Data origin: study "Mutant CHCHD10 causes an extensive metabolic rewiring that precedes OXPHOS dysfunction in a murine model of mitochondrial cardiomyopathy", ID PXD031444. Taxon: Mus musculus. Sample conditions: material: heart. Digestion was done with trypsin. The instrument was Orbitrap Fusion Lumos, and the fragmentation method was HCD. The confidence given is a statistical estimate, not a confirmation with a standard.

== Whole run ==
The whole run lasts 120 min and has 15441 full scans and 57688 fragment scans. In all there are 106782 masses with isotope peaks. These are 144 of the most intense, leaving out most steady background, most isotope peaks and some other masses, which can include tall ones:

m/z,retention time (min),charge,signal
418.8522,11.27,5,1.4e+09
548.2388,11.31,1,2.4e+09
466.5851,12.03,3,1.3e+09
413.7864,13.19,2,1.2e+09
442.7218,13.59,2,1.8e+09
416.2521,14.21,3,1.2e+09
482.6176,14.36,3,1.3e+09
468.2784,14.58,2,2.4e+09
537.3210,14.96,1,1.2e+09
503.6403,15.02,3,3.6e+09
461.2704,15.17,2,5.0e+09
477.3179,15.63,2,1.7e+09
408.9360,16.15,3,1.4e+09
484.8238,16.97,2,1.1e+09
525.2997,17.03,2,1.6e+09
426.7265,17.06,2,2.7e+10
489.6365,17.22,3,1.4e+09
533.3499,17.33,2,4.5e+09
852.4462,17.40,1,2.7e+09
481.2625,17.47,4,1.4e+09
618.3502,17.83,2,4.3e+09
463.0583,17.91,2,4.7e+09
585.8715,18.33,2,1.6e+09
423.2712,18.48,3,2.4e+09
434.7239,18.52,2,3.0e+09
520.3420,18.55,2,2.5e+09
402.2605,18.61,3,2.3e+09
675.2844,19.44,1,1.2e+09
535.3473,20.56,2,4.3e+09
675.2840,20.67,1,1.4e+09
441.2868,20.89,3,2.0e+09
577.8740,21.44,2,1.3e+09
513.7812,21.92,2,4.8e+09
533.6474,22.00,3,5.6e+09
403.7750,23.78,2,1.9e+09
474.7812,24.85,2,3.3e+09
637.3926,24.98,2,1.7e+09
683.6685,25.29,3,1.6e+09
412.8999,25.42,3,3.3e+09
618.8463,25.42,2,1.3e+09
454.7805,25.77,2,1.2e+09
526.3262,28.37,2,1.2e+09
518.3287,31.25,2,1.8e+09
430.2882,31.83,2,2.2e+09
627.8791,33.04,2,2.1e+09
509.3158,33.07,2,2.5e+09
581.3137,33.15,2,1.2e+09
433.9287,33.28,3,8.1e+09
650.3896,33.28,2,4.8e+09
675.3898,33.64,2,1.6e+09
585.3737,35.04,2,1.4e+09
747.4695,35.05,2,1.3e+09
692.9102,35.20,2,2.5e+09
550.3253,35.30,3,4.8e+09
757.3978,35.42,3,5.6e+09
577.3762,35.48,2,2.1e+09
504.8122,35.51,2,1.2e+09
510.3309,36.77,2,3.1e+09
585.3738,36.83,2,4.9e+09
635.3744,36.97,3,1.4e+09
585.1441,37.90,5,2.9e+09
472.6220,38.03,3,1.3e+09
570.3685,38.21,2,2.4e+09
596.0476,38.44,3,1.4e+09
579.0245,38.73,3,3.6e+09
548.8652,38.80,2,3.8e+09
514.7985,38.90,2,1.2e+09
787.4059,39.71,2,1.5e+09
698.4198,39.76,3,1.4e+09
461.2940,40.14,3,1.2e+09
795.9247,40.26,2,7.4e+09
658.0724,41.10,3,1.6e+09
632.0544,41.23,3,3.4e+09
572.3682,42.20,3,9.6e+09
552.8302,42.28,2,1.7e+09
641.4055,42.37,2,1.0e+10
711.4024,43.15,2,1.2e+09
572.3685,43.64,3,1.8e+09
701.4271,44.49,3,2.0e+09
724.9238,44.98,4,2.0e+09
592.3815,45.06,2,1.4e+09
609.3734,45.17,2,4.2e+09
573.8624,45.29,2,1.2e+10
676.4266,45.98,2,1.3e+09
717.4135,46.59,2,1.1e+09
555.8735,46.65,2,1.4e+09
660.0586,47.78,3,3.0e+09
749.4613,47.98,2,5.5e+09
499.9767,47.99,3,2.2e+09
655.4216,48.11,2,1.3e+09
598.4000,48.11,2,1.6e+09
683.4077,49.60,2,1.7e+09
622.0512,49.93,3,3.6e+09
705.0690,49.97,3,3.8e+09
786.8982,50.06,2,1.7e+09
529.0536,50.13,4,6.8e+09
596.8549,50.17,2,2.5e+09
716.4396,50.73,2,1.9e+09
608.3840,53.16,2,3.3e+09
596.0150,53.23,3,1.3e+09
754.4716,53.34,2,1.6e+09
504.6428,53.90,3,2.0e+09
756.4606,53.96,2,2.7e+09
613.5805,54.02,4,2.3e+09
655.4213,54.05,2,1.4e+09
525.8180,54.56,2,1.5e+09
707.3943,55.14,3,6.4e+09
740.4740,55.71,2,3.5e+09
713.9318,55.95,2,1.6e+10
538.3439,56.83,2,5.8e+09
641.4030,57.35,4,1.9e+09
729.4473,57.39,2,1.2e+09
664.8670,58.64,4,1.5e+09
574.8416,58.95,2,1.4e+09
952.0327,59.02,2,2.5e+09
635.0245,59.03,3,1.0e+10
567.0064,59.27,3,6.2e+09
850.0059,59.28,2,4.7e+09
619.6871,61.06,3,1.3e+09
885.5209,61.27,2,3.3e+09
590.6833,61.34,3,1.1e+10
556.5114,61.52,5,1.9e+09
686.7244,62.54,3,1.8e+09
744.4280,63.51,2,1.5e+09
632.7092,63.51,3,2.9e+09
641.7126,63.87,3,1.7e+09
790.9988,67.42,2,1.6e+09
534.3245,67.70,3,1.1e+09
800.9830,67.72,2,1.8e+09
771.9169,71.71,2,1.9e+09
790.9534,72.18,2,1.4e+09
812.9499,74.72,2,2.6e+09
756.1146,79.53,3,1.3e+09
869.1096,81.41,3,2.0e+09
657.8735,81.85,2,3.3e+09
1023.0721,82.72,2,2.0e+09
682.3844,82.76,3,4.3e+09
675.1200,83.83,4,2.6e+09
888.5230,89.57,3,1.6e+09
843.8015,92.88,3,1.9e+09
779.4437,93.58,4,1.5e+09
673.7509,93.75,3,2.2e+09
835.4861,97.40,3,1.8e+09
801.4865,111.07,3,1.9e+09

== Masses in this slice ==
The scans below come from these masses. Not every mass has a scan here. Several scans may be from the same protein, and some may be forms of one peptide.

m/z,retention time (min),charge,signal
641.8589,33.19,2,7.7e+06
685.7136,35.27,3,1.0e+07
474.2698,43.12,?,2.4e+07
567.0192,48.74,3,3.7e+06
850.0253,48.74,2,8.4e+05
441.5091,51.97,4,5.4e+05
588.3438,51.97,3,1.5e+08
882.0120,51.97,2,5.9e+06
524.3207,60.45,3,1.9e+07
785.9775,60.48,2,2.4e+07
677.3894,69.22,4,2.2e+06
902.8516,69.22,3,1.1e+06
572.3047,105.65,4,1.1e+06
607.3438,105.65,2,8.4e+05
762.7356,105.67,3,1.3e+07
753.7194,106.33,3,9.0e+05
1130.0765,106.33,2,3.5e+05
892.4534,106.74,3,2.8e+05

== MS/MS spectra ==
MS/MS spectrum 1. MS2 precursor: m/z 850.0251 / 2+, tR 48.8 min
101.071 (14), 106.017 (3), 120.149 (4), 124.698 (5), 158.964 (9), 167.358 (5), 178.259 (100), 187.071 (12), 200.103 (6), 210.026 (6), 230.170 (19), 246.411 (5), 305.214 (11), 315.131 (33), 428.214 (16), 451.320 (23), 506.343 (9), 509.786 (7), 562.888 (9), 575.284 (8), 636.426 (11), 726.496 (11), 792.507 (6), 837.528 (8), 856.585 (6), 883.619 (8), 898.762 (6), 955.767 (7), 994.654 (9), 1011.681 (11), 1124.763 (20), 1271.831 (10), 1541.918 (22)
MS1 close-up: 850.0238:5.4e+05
Peptide matches:
* DAQLFIQK(tmtpro)K(tmtpro) | confident, 99%
Assignments: y1 = 451.320, y2 = 883.619, y3 = 1011.681, y4 = 1124.763, y4 2+ = 562.888, y5 = 1271.831, y5 2+ = 636.426, y8 2+ = 792.507, b2 = 187.071, b3 = 315.131, b4 = 428.214, b5 = 575.284, y3-NH3 = 994.654, imm Q = 101.071, cleaved tag = 305.214

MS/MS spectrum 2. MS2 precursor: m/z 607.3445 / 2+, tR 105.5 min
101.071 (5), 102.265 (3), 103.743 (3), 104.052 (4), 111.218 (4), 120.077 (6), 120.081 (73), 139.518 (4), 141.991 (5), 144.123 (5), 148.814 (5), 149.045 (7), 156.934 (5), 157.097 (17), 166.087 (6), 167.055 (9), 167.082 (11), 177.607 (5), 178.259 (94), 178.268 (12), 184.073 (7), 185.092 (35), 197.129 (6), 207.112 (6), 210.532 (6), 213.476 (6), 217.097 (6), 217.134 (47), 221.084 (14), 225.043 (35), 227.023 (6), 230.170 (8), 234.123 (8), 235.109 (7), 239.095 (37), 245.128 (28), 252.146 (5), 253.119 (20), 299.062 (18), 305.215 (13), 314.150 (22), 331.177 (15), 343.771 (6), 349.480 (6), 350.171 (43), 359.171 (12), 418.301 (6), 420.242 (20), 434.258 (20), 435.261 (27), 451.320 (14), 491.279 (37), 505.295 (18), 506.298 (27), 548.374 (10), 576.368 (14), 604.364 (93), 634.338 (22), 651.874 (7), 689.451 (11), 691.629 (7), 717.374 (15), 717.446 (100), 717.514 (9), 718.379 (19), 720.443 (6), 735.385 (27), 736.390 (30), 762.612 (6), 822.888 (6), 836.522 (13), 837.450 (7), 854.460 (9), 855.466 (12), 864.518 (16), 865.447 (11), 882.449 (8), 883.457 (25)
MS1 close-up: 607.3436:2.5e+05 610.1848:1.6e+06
Peptide matches:
* (tmtpro)-DAILFPSF | possible, 50%
* (tmtpro)-DALLFPSF | possible, 50%
Assignments, assuming the first: y1 = 166.087, y2 = 253.119, y3 = 350.171, b1 = 420.242, b2 = 491.279, b3 = 604.364, b4 = 717.446, b5 = 864.518, y2-H2O = 235.109, a3 = 576.368, a4 = 689.451, a5 = 836.522, imm F = 120.081, cleaved tag = 305.215

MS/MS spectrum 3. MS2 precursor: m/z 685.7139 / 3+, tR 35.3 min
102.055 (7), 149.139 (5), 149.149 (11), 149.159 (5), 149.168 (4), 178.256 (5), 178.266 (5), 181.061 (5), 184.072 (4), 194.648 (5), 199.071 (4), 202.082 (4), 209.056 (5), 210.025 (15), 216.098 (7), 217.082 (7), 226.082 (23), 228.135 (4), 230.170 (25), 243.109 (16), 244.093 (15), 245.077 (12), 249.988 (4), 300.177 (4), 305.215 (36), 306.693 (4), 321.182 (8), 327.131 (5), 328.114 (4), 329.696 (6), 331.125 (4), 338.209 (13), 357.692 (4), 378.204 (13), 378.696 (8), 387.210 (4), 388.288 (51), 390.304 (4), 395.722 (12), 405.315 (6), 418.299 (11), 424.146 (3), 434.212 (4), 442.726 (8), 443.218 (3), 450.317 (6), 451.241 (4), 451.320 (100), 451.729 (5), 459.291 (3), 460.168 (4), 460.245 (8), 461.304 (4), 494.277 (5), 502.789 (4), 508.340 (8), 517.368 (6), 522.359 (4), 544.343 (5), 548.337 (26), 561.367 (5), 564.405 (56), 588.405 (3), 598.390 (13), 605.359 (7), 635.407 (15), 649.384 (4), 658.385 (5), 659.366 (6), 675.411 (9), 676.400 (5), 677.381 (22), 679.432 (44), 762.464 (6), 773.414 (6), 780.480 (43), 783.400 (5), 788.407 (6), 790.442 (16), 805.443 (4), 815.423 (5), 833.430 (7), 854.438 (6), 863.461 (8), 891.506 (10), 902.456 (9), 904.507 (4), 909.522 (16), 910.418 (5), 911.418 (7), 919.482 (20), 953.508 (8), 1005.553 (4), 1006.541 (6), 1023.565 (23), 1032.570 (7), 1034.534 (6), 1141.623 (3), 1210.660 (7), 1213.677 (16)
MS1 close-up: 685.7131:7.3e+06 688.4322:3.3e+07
Peptide matches:
* NQK(tmtpro)DEINETDLK(tmtpro) | confident, 99%
Assignments: y1 = 451.320, y2 = 564.405, y3 = 679.432, y4 = 780.480, y5 = 909.522, y6 = 1023.565, b2 = 243.109, b3 = 675.411, b3 2+ = 338.209, b4 = 790.442, b4 2+ = 395.722, b5 = 919.482, b5 2+ = 460.245, b6 = 1032.570, y4-H2O = 762.464, y5-H2O = 891.506, y6-H2O = 1005.553, y6-NH3 = 1006.541, b2-NH3 = 226.082, b3-NH3 = 658.385, b3-NH3 2+ = 329.696, b4-NH3 = 773.414, b4-NH3 2+ = 387.210, b5-NH3 = 902.456, b5-H2O 2+ = 451.241, b5-NH3 2+ = 451.729, TD-H2O internal = 199.071, NE-CO internal = 216.098, TD internal = 217.082, IN internal = 228.135, NE internal = 244.093, DE internal = 245.077, NETD internal = 460.168, K(tmtpro)D internal = 548.337, QK(tmtpro) internal = 561.367, K(tmtpro)DE-H2O internal = 659.366, QK(tmtpro)D internal = 676.400, K(tmtpro)DE internal = 677.381, QK(tmtpro)DE internal = 805.443, imm E = 102.055, cleaved tag = 305.215

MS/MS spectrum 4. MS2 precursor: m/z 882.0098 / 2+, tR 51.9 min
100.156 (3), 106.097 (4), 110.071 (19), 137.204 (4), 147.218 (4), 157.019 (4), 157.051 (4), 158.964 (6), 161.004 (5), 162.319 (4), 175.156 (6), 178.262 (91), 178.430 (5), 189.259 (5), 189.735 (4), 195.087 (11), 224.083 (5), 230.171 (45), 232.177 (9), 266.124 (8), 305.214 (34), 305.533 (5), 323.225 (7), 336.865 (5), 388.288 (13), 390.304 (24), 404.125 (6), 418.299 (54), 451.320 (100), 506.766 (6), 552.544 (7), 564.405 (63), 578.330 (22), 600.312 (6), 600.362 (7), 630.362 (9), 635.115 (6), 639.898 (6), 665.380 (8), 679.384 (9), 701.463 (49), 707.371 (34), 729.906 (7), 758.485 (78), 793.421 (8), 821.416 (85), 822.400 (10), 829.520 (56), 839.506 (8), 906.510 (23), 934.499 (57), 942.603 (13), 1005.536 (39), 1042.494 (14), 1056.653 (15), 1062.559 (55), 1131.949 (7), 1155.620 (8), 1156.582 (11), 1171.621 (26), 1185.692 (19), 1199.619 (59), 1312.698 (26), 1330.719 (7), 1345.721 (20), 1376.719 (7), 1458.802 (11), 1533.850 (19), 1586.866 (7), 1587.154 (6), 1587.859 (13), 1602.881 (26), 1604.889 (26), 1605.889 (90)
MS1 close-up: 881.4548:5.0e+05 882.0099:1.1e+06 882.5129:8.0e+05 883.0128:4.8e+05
Peptide matches:
* (tmtpro)-LC(cam)ENIAGHLK(tmtpro) | confident, 99%
Assignments: y1 = 451.320, y2 = 564.405, y3 = 701.463, y4 = 758.485, y5 = 829.520, y6 = 942.603, y7 = 1056.653, y8 = 1185.692, y9 = 1345.721, b1 = 418.299, b2 = 578.330, b3 = 707.371, b4 = 821.416, b5 = 934.499, b6 = 1005.536, b7 = 1062.559, b8 = 1199.619, b8 2+ = 600.312, b9 = 1312.698, a1 = 390.304, a3 = 679.384, a4 = 793.421, a5 = 906.510, a8 = 1171.621, GH internal = 195.087, AGH internal = 266.124, C(cam)EN internal = 404.125, imm H = 110.071, cleaved tag = 305.214

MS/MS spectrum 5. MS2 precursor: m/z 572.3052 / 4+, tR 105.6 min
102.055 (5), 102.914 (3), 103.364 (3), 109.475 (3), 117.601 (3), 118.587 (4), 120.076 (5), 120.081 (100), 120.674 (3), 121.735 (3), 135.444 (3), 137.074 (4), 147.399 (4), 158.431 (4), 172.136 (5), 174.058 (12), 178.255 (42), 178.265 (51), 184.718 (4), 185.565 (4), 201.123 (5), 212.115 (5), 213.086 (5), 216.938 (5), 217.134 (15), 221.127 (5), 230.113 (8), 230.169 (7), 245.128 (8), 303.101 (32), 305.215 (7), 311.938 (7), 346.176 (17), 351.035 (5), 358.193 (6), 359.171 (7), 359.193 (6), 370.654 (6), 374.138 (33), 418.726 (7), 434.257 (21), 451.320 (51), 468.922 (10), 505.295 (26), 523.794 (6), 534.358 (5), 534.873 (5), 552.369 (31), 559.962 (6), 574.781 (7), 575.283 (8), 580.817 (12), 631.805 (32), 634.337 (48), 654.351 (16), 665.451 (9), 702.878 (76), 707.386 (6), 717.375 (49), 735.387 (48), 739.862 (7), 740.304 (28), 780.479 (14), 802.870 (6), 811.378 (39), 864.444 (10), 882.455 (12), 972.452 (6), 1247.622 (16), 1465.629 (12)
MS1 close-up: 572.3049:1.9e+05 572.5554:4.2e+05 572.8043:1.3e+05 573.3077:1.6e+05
Peptide matches:
* (tmtpro)-EAETFPFNPFDLTK(tmtpro) with a sodium ion in place of a proton (+21.982 Da) (unlocalised) | probable, 90%
Assignments: y1 = 451.320, y2 = 552.369, y3 = 665.451, y6 2+ = 523.794, y7 2+ = 580.817, y8 2+ = 654.351, y9 2+ = 702.878, b1 = 434.257, b2 = 505.295, b3 = 634.337, b4 = 735.387, b5 = 882.455, y2-H2O = 534.358, b4-H2O = 717.375, b5-H2O = 864.444, a4 = 707.386, FP-CO internal = 217.134, FP internal = 245.128, TFP internal = 346.176, PFN internal = 359.171, PFNPFD(na) internal = 740.304, imm E = 102.055, imm F = 120.081, cleaved tag = 305.215

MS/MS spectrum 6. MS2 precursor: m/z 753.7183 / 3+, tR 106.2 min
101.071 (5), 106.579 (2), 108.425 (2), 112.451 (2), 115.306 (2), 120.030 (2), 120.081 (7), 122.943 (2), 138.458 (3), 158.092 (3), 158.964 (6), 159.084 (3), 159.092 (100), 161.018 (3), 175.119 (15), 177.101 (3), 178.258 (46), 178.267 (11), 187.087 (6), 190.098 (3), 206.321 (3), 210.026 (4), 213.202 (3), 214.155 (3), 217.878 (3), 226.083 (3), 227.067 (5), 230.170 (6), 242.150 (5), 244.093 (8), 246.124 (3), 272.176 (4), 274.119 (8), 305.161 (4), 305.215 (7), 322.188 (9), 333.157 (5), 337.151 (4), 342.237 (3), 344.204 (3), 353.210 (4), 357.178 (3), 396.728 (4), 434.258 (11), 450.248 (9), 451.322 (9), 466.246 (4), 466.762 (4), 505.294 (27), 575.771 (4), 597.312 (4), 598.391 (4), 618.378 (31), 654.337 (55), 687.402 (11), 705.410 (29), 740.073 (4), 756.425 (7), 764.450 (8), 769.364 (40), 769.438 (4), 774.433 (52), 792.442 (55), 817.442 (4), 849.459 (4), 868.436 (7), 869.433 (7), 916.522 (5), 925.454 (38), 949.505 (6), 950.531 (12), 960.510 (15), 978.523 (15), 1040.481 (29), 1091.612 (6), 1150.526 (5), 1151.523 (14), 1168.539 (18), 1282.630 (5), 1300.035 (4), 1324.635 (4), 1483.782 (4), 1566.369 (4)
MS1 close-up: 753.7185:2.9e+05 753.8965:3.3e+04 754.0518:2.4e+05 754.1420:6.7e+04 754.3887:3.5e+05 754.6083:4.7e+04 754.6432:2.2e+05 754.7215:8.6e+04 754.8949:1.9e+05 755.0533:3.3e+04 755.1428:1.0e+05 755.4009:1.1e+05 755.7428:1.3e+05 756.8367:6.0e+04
Peptide matches:
* (tmtpro)-EALSSWLQDGVDGFQFR | confident, 99%
Assignments: y1 = 175.119, y2 = 322.188, y3 = 450.248, y4 = 597.312, y5 = 654.337, y6 = 769.364, y7 = 868.436, y8 = 925.454, y9 = 1040.481, y10 = 1168.539, b1 = 434.258, b2 = 505.294, b3 = 618.378, b4 = 705.410, b5 = 792.442, b6 = 978.523, b7 = 1091.612, y1-NH3 = 158.092, y2-NH3 = 305.161, y10-H2O = 1150.526, y10-NH3 = 1151.523, y10-H2O 2+ = 575.771, b4-H2O = 687.402, b5-H2O = 774.433, b6-H2O = 960.510, a5 = 764.450, a6 = 950.531, LQ-CO internal = 214.155, LQ internal = 242.150, QD internal = 244.093, SW-CO internal = 246.124, SW internal = 274.119, GFQ internal = 333.157, LQD internal = 357.178, imm Q = 101.071, imm F = 120.081, imm W = 159.092, cleaved tag = 305.215, y7 M+1 = 869.433

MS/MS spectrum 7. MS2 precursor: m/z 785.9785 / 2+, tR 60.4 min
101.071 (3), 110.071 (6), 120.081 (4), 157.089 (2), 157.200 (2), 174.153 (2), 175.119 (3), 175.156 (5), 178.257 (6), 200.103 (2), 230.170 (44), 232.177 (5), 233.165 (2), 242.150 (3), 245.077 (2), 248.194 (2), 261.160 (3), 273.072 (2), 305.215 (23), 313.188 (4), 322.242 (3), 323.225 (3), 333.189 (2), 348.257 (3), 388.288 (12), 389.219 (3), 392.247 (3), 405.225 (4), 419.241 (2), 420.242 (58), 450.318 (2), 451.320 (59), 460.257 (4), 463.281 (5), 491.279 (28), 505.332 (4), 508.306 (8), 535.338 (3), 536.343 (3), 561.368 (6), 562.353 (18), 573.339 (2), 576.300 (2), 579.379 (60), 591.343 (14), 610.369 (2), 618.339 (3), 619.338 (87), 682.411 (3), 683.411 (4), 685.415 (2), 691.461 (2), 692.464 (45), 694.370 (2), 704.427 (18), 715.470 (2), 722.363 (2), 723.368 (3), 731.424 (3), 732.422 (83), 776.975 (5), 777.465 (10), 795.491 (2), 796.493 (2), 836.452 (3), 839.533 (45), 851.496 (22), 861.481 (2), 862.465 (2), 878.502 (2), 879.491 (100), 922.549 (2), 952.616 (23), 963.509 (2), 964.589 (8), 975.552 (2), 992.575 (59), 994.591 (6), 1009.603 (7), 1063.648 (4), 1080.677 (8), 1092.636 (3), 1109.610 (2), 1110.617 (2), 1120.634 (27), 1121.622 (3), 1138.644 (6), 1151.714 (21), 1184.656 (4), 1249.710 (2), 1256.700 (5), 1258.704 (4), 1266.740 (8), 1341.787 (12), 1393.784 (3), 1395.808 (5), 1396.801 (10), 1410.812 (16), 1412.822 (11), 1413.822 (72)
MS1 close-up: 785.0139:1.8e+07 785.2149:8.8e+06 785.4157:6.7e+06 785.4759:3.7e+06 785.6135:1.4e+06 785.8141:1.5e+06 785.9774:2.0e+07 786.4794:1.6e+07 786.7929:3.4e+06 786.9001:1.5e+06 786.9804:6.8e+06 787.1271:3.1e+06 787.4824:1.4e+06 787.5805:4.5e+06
Peptide matches:
* (tmtpro)-DAQLFIQK(tmtpro) | confident, 99%
Assignments: y1 = 451.320, y2 = 579.379, y3 = 692.464, y4 = 839.533, y5 = 952.616, y6 = 1080.677, y7 = 1151.714, b1 = 420.242, b2 = 491.279, b3 = 619.338, b4 = 732.422, b5 = 879.491, b6 = 992.575, b7 = 1120.634, y2-H2O = 561.368, y2-NH3 = 562.353, y6-NH3 = 1063.648, b5-H2O = 861.481, b5-NH3 = 862.465, b6-NH3 = 975.552, a1 = 392.247, a2 = 463.281, a3 = 591.343, a4 = 704.427, a5 = 851.496, a7 = 1092.636, parent-H2O 2+ = 776.975, parent-NH3 2+ = 777.465, AQ internal = 200.103, LF-CO internal = 233.165, QL internal = 242.150, LF internal = 261.160, AQL internal = 313.188, QLF internal = 389.219, AQLF internal = 460.257, imm Q = 101.071, imm F = 120.081, cleaved tag = 305.215

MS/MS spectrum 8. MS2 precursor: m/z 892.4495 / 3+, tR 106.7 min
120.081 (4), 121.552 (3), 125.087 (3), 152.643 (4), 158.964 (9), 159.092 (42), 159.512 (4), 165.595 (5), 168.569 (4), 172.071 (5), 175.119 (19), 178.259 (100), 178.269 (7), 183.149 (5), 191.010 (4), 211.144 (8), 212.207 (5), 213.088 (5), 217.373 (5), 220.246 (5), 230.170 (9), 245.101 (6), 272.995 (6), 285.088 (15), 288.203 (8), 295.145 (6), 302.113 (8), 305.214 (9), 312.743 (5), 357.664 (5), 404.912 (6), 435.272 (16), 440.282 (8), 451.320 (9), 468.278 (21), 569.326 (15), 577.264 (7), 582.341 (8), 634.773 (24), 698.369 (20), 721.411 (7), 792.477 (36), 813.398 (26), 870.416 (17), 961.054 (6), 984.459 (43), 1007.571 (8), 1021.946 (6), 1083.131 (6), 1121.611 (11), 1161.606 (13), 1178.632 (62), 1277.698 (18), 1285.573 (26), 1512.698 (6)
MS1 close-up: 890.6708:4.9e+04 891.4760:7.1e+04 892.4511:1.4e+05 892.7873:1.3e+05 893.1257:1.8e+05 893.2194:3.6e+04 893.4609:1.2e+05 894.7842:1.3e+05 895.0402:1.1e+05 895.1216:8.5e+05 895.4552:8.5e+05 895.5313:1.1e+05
Peptide matches:
* (tmtpro)-YTEDGNWDLVGNNTPIFFIR | confident, 99%
Assignments: y1 = 175.119, y2 = 288.203, y3 = 435.272, y4 = 582.341, y6 = 792.477, y8 = 1007.571, y9 = 1121.611, y10 = 1178.632, y11 = 1277.698, b1 = 468.278, b2 = 569.326, b3 = 698.369, b4 = 813.398, b5 = 870.416, b6 = 984.459, b8 = 1285.573, y10-NH3 = 1161.606, a1 = 440.282, GN internal = 172.071, PI-CO internal = 183.149, PI internal = 211.144, FF internal = 295.145, WD internal = 302.113, imm F = 120.081, imm W = 159.092, cleaved tag = 305.214

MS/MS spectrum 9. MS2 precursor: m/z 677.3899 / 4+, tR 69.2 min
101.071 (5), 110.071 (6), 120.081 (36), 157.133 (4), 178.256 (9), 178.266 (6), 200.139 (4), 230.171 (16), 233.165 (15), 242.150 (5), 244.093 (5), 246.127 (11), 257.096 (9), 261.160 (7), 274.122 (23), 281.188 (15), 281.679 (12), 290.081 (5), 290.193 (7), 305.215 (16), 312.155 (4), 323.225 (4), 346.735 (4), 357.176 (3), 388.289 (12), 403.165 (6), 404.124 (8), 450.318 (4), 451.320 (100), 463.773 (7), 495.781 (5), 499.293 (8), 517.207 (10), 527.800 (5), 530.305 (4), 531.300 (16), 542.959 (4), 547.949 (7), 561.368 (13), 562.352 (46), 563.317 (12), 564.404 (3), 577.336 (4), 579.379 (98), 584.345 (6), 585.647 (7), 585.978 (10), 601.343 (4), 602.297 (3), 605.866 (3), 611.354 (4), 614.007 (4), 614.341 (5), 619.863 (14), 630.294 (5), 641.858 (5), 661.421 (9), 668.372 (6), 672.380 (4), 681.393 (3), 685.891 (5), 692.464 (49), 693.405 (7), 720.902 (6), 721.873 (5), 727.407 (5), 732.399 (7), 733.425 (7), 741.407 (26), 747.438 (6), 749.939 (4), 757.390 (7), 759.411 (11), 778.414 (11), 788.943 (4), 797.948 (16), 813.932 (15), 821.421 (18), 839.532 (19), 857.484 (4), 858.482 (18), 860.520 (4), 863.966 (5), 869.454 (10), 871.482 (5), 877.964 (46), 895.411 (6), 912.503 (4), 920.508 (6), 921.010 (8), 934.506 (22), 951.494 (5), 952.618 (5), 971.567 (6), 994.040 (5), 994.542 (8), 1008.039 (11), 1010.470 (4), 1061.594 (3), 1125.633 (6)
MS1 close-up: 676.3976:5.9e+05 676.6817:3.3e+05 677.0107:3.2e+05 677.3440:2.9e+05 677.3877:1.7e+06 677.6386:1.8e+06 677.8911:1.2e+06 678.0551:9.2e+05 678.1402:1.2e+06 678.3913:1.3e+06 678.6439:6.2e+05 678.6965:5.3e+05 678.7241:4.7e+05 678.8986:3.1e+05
Against scan 7, this peptide measures about 1135.59 Da heavier. Shared peaks include scan 7's y1, y2, y3, y4 and y5.
Peptide matches:
* LC(cam)ENIAGHLK(tmtpro)DAQLFIQK(tmtpro) | confident, 99%
Assignments: y1 = 451.320, y2 = 579.379, y2 2+ = 290.193, y3 = 692.464, y3 2+ = 346.735, y4 = 839.532, y5 = 952.618, b2 = 274.122, b3 = 403.165, b4 = 517.207, b5 = 630.294, b8 = 895.411, b10 2+ = 720.902, b11 2+ = 778.414, b12 2+ = 813.932, b12 3+ = 542.959, b13 2+ = 877.964, b13 3+ = 585.647, b14 2+ = 934.506, b15 2+ = 1008.039, y2-H2O = 561.368, y2-NH3 = 562.352, y2-NH3 2+ = 281.679, b13-NH3 2+ = 869.454, a2 = 246.127, a5 = 602.297, LF-CO internal = 233.165, QL internal = 242.150, EN internal = 244.093, LF internal = 261.160, C(cam)E internal = 290.081, ENI internal = 357.176, C(cam)EN internal = 404.124, LK(tmtpro)D internal = 661.421, K(tmtpro)DAQ internal = 747.438, imm Q = 101.071, imm H = 110.071, imm F = 120.081, cleaved tag = 305.215, b13 3+ M+1 = 585.978

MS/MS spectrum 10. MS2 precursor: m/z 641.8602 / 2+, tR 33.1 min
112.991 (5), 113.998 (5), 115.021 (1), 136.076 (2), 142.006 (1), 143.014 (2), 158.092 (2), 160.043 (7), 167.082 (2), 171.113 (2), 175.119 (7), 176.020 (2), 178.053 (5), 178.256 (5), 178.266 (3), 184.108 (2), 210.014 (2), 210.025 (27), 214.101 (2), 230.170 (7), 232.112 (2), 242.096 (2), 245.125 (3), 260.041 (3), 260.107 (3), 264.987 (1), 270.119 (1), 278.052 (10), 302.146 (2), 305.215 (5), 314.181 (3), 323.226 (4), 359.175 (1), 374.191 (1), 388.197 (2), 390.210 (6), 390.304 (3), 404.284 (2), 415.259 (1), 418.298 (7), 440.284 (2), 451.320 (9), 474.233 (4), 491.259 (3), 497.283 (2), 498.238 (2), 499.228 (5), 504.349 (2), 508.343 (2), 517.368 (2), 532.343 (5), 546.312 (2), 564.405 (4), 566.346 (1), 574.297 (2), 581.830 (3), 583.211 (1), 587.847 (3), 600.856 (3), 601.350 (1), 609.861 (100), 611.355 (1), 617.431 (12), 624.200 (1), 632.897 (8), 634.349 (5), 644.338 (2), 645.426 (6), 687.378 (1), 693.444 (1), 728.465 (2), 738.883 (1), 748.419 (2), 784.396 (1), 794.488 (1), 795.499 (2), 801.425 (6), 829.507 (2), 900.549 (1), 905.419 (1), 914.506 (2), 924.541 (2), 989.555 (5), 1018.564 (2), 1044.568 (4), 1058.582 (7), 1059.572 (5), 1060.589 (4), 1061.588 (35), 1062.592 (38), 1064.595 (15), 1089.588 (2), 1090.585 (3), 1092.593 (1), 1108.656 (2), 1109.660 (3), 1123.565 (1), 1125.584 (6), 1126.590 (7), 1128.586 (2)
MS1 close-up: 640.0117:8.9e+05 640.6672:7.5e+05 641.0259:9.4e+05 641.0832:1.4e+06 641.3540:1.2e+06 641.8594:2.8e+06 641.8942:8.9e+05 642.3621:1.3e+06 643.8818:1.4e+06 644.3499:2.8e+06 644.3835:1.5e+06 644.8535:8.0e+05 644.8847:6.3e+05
Peptide matches:
* (tmtpro)-LNIM(ox)TAGSR | probable, 90%
Assignments: y1 = 175.119, y4 = 390.210, y5 = 491.259, b1 = 418.298, b2 = 532.343, b3 = 645.426, y1-NH3 = 158.092, y2-NH3 = 245.125, y3-NH3 = 302.146, y5-NH3 = 474.233, y6-CH4SO = 574.297, y7-CH4SO = 687.378, y8-CH4SO = 801.425, b4-CH4SO = 728.465, b5-CH4SO = 829.507, b6-CH4SO = 900.549, b8-H2O = 1090.585, a1 = 390.304, a2 = 504.349, a3 = 617.431, parent-CH4SO 2+ = 609.861, cleaved tag = 305.215

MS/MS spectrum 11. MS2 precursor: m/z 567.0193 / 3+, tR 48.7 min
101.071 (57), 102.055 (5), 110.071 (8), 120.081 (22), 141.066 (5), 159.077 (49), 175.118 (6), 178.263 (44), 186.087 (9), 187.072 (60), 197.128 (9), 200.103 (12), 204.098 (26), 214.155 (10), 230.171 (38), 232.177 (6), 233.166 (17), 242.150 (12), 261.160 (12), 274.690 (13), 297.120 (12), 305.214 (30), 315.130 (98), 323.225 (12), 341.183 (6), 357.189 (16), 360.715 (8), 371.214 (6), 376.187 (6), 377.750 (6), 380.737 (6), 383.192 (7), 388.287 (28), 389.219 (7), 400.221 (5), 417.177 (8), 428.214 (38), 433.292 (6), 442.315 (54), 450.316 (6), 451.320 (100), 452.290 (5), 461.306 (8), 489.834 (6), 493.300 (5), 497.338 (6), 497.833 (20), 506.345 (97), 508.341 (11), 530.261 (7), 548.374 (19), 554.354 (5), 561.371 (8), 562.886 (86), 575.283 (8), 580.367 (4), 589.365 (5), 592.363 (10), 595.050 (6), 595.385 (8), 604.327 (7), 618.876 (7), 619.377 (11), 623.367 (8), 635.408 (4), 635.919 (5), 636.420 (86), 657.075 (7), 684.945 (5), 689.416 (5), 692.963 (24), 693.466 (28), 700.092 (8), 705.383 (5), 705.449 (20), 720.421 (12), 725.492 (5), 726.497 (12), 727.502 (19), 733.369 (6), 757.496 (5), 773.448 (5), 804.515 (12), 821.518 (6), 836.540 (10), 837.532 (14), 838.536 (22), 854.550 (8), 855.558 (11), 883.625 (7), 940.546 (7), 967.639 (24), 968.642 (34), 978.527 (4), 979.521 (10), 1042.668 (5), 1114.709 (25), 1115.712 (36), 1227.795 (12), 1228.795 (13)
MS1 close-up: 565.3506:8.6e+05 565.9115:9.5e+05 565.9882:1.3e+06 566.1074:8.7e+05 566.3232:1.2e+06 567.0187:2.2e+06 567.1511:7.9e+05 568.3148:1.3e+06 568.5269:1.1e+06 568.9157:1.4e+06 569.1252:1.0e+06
The same neutral mass as scan 1, at another charge and at about the same time. Shared peaks include scan 1's b2, b3, b4, b5, y1, y2, y4 2+ and y5 2+.
Peptide matches:
* DAQLFIQK(tmtpro)K(tmtpro) | confident, 99%
Assignments: y1 = 451.320, y2 = 883.625, y2 2+ = 442.315, y3 2+ = 506.345, y4 2+ = 562.886, y5 2+ = 636.420, y6 2+ = 692.963, b2 = 187.072, b3 = 315.130, b4 = 428.214, b5 = 575.283, y3-NH3 2+ = 497.833, b3-H2O = 297.120, a2 = 159.077, a4 = 400.221, AQ internal = 200.103, QL-CO internal = 214.155, LF-CO internal = 233.166, QL internal = 242.150, LF internal = 261.160, QLF internal = 389.219, QK(tmtpro) internal = 561.371, FIQK(tmtpro) internal = 821.518, imm Q = 101.071, imm F = 120.081, cleaved tag = 305.214, y6 2+ M+1 = 693.466

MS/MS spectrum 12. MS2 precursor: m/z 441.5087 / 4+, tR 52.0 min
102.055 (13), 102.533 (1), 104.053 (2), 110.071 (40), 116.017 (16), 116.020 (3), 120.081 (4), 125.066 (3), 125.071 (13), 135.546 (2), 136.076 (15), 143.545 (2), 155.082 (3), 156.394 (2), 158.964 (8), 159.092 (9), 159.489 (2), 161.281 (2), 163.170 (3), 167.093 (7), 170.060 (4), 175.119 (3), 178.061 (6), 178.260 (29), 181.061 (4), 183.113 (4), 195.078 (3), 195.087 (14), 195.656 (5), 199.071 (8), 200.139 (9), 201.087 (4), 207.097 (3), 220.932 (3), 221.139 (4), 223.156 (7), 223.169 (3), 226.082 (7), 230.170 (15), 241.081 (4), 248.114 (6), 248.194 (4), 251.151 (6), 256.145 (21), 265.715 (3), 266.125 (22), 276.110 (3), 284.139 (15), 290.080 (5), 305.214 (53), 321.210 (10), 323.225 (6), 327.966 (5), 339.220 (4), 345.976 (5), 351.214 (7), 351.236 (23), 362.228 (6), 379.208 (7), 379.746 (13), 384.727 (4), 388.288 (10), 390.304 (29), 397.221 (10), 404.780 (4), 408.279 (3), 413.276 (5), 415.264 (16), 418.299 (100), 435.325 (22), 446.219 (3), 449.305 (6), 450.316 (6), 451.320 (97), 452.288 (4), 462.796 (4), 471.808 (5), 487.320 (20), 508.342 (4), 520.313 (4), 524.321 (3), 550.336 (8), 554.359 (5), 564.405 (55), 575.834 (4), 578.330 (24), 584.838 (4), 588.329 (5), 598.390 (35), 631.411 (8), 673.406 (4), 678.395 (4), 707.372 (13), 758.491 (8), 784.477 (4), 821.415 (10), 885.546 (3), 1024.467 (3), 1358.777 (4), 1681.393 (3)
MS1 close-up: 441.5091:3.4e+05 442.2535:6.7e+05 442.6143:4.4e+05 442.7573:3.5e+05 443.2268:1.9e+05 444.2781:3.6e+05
Same neutral mass as scan 4, at another charge and at about the same time. The peaks in common include scan 4's b1, b2, b3, b4, y1, y2 and y4.
Peptide matches:
* (tmtpro)-LC(cam)ENIAGHLK(tmtpro) | confident, 99%
Assignments: y1 = 451.320, y2 = 564.405, y3 2+ = 351.236, y4 = 758.491, y4 2+ = 379.746, y5 2+ = 415.264, y6 2+ = 471.808, b1 = 418.299, b2 = 578.330, b3 = 707.372, b4 = 821.415, y7-NH3 2+ = 520.313, y8-NH3 2+ = 584.838, a1 = 390.304, a2 = 550.336, GH-CO internal = 167.093, GH internal = 195.087, HL-CO internal = 223.156, HL internal = 251.151, AGH internal = 266.125, C(cam)E internal = 290.080, IAGH internal = 379.208, imm E = 102.055, imm H = 110.071, cleaved tag = 305.214

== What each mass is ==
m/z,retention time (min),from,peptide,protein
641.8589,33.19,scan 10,(tmtpro)-LNIM(ox)TAGSR,Cat
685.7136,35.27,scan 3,NQK(tmtpro)DEINETDLK(tmtpro),Slc3a2
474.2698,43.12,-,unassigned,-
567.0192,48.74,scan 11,DAQLFIQK(tmtpro)K(tmtpro),Cat
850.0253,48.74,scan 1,DAQLFIQK(tmtpro)K(tmtpro),Cat
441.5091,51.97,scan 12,(tmtpro)-LC(cam)ENIAGHLK(tmtpro),Cat
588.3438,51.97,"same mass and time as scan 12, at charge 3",(tmtpro)-LC(cam)ENIAGHLK(tmtpro),Cat
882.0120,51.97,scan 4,(tmtpro)-LC(cam)ENIAGHLK(tmtpro),Cat
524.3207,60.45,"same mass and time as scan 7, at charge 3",(tmtpro)-DAQLFIQK(tmtpro),Cat
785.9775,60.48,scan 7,(tmtpro)-DAQLFIQK(tmtpro),Cat
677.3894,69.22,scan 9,LC(cam)ENIAGHLK(tmtpro)DAQLFIQK(tmtpro),Cat
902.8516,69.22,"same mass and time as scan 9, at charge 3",LC(cam)ENIAGHLK(tmtpro)DAQLFIQK(tmtpro),Cat
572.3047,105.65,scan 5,"(tmtpro)-EAETFPFNPFDLTK(tmtpro) and a sodium ion in place of a proton (+21.982 Da), position not fixed by the fragments",Cat
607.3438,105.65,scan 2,(tmtpro)-DAILFPSF (I or L uncertain),Cat
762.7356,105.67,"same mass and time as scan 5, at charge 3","(tmtpro)-EAETFPFNPFDLTK(tmtpro) and a sodium ion in place of a proton (+21.982 Da), position not fixed by the fragments",Cat
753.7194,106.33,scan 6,(tmtpro)-EALSSWLQDGVDGFQFR,Slc3a2
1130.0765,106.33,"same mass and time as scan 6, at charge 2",(tmtpro)-EALSSWLQDGVDGFQFR,Slc3a2
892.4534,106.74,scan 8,(tmtpro)-YTEDGNWDLVGNNTPIFFIR,Cat

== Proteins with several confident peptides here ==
- Scans 1, 2, 4, 5, 7, 8, 9, 10, 11 and 12: 8 peptides of Catalase (Cat, P24270). These scans cover residues 39-47, 137-164, 288-301 and 459-477 of its 527 residues.
- Scans 3 and 6: 2 peptides of Amino acid transporter heavy chain SLC3A2 (Slc3a2, P10852). These scans cover residues 160-171 and 226-242 of its 526 residues.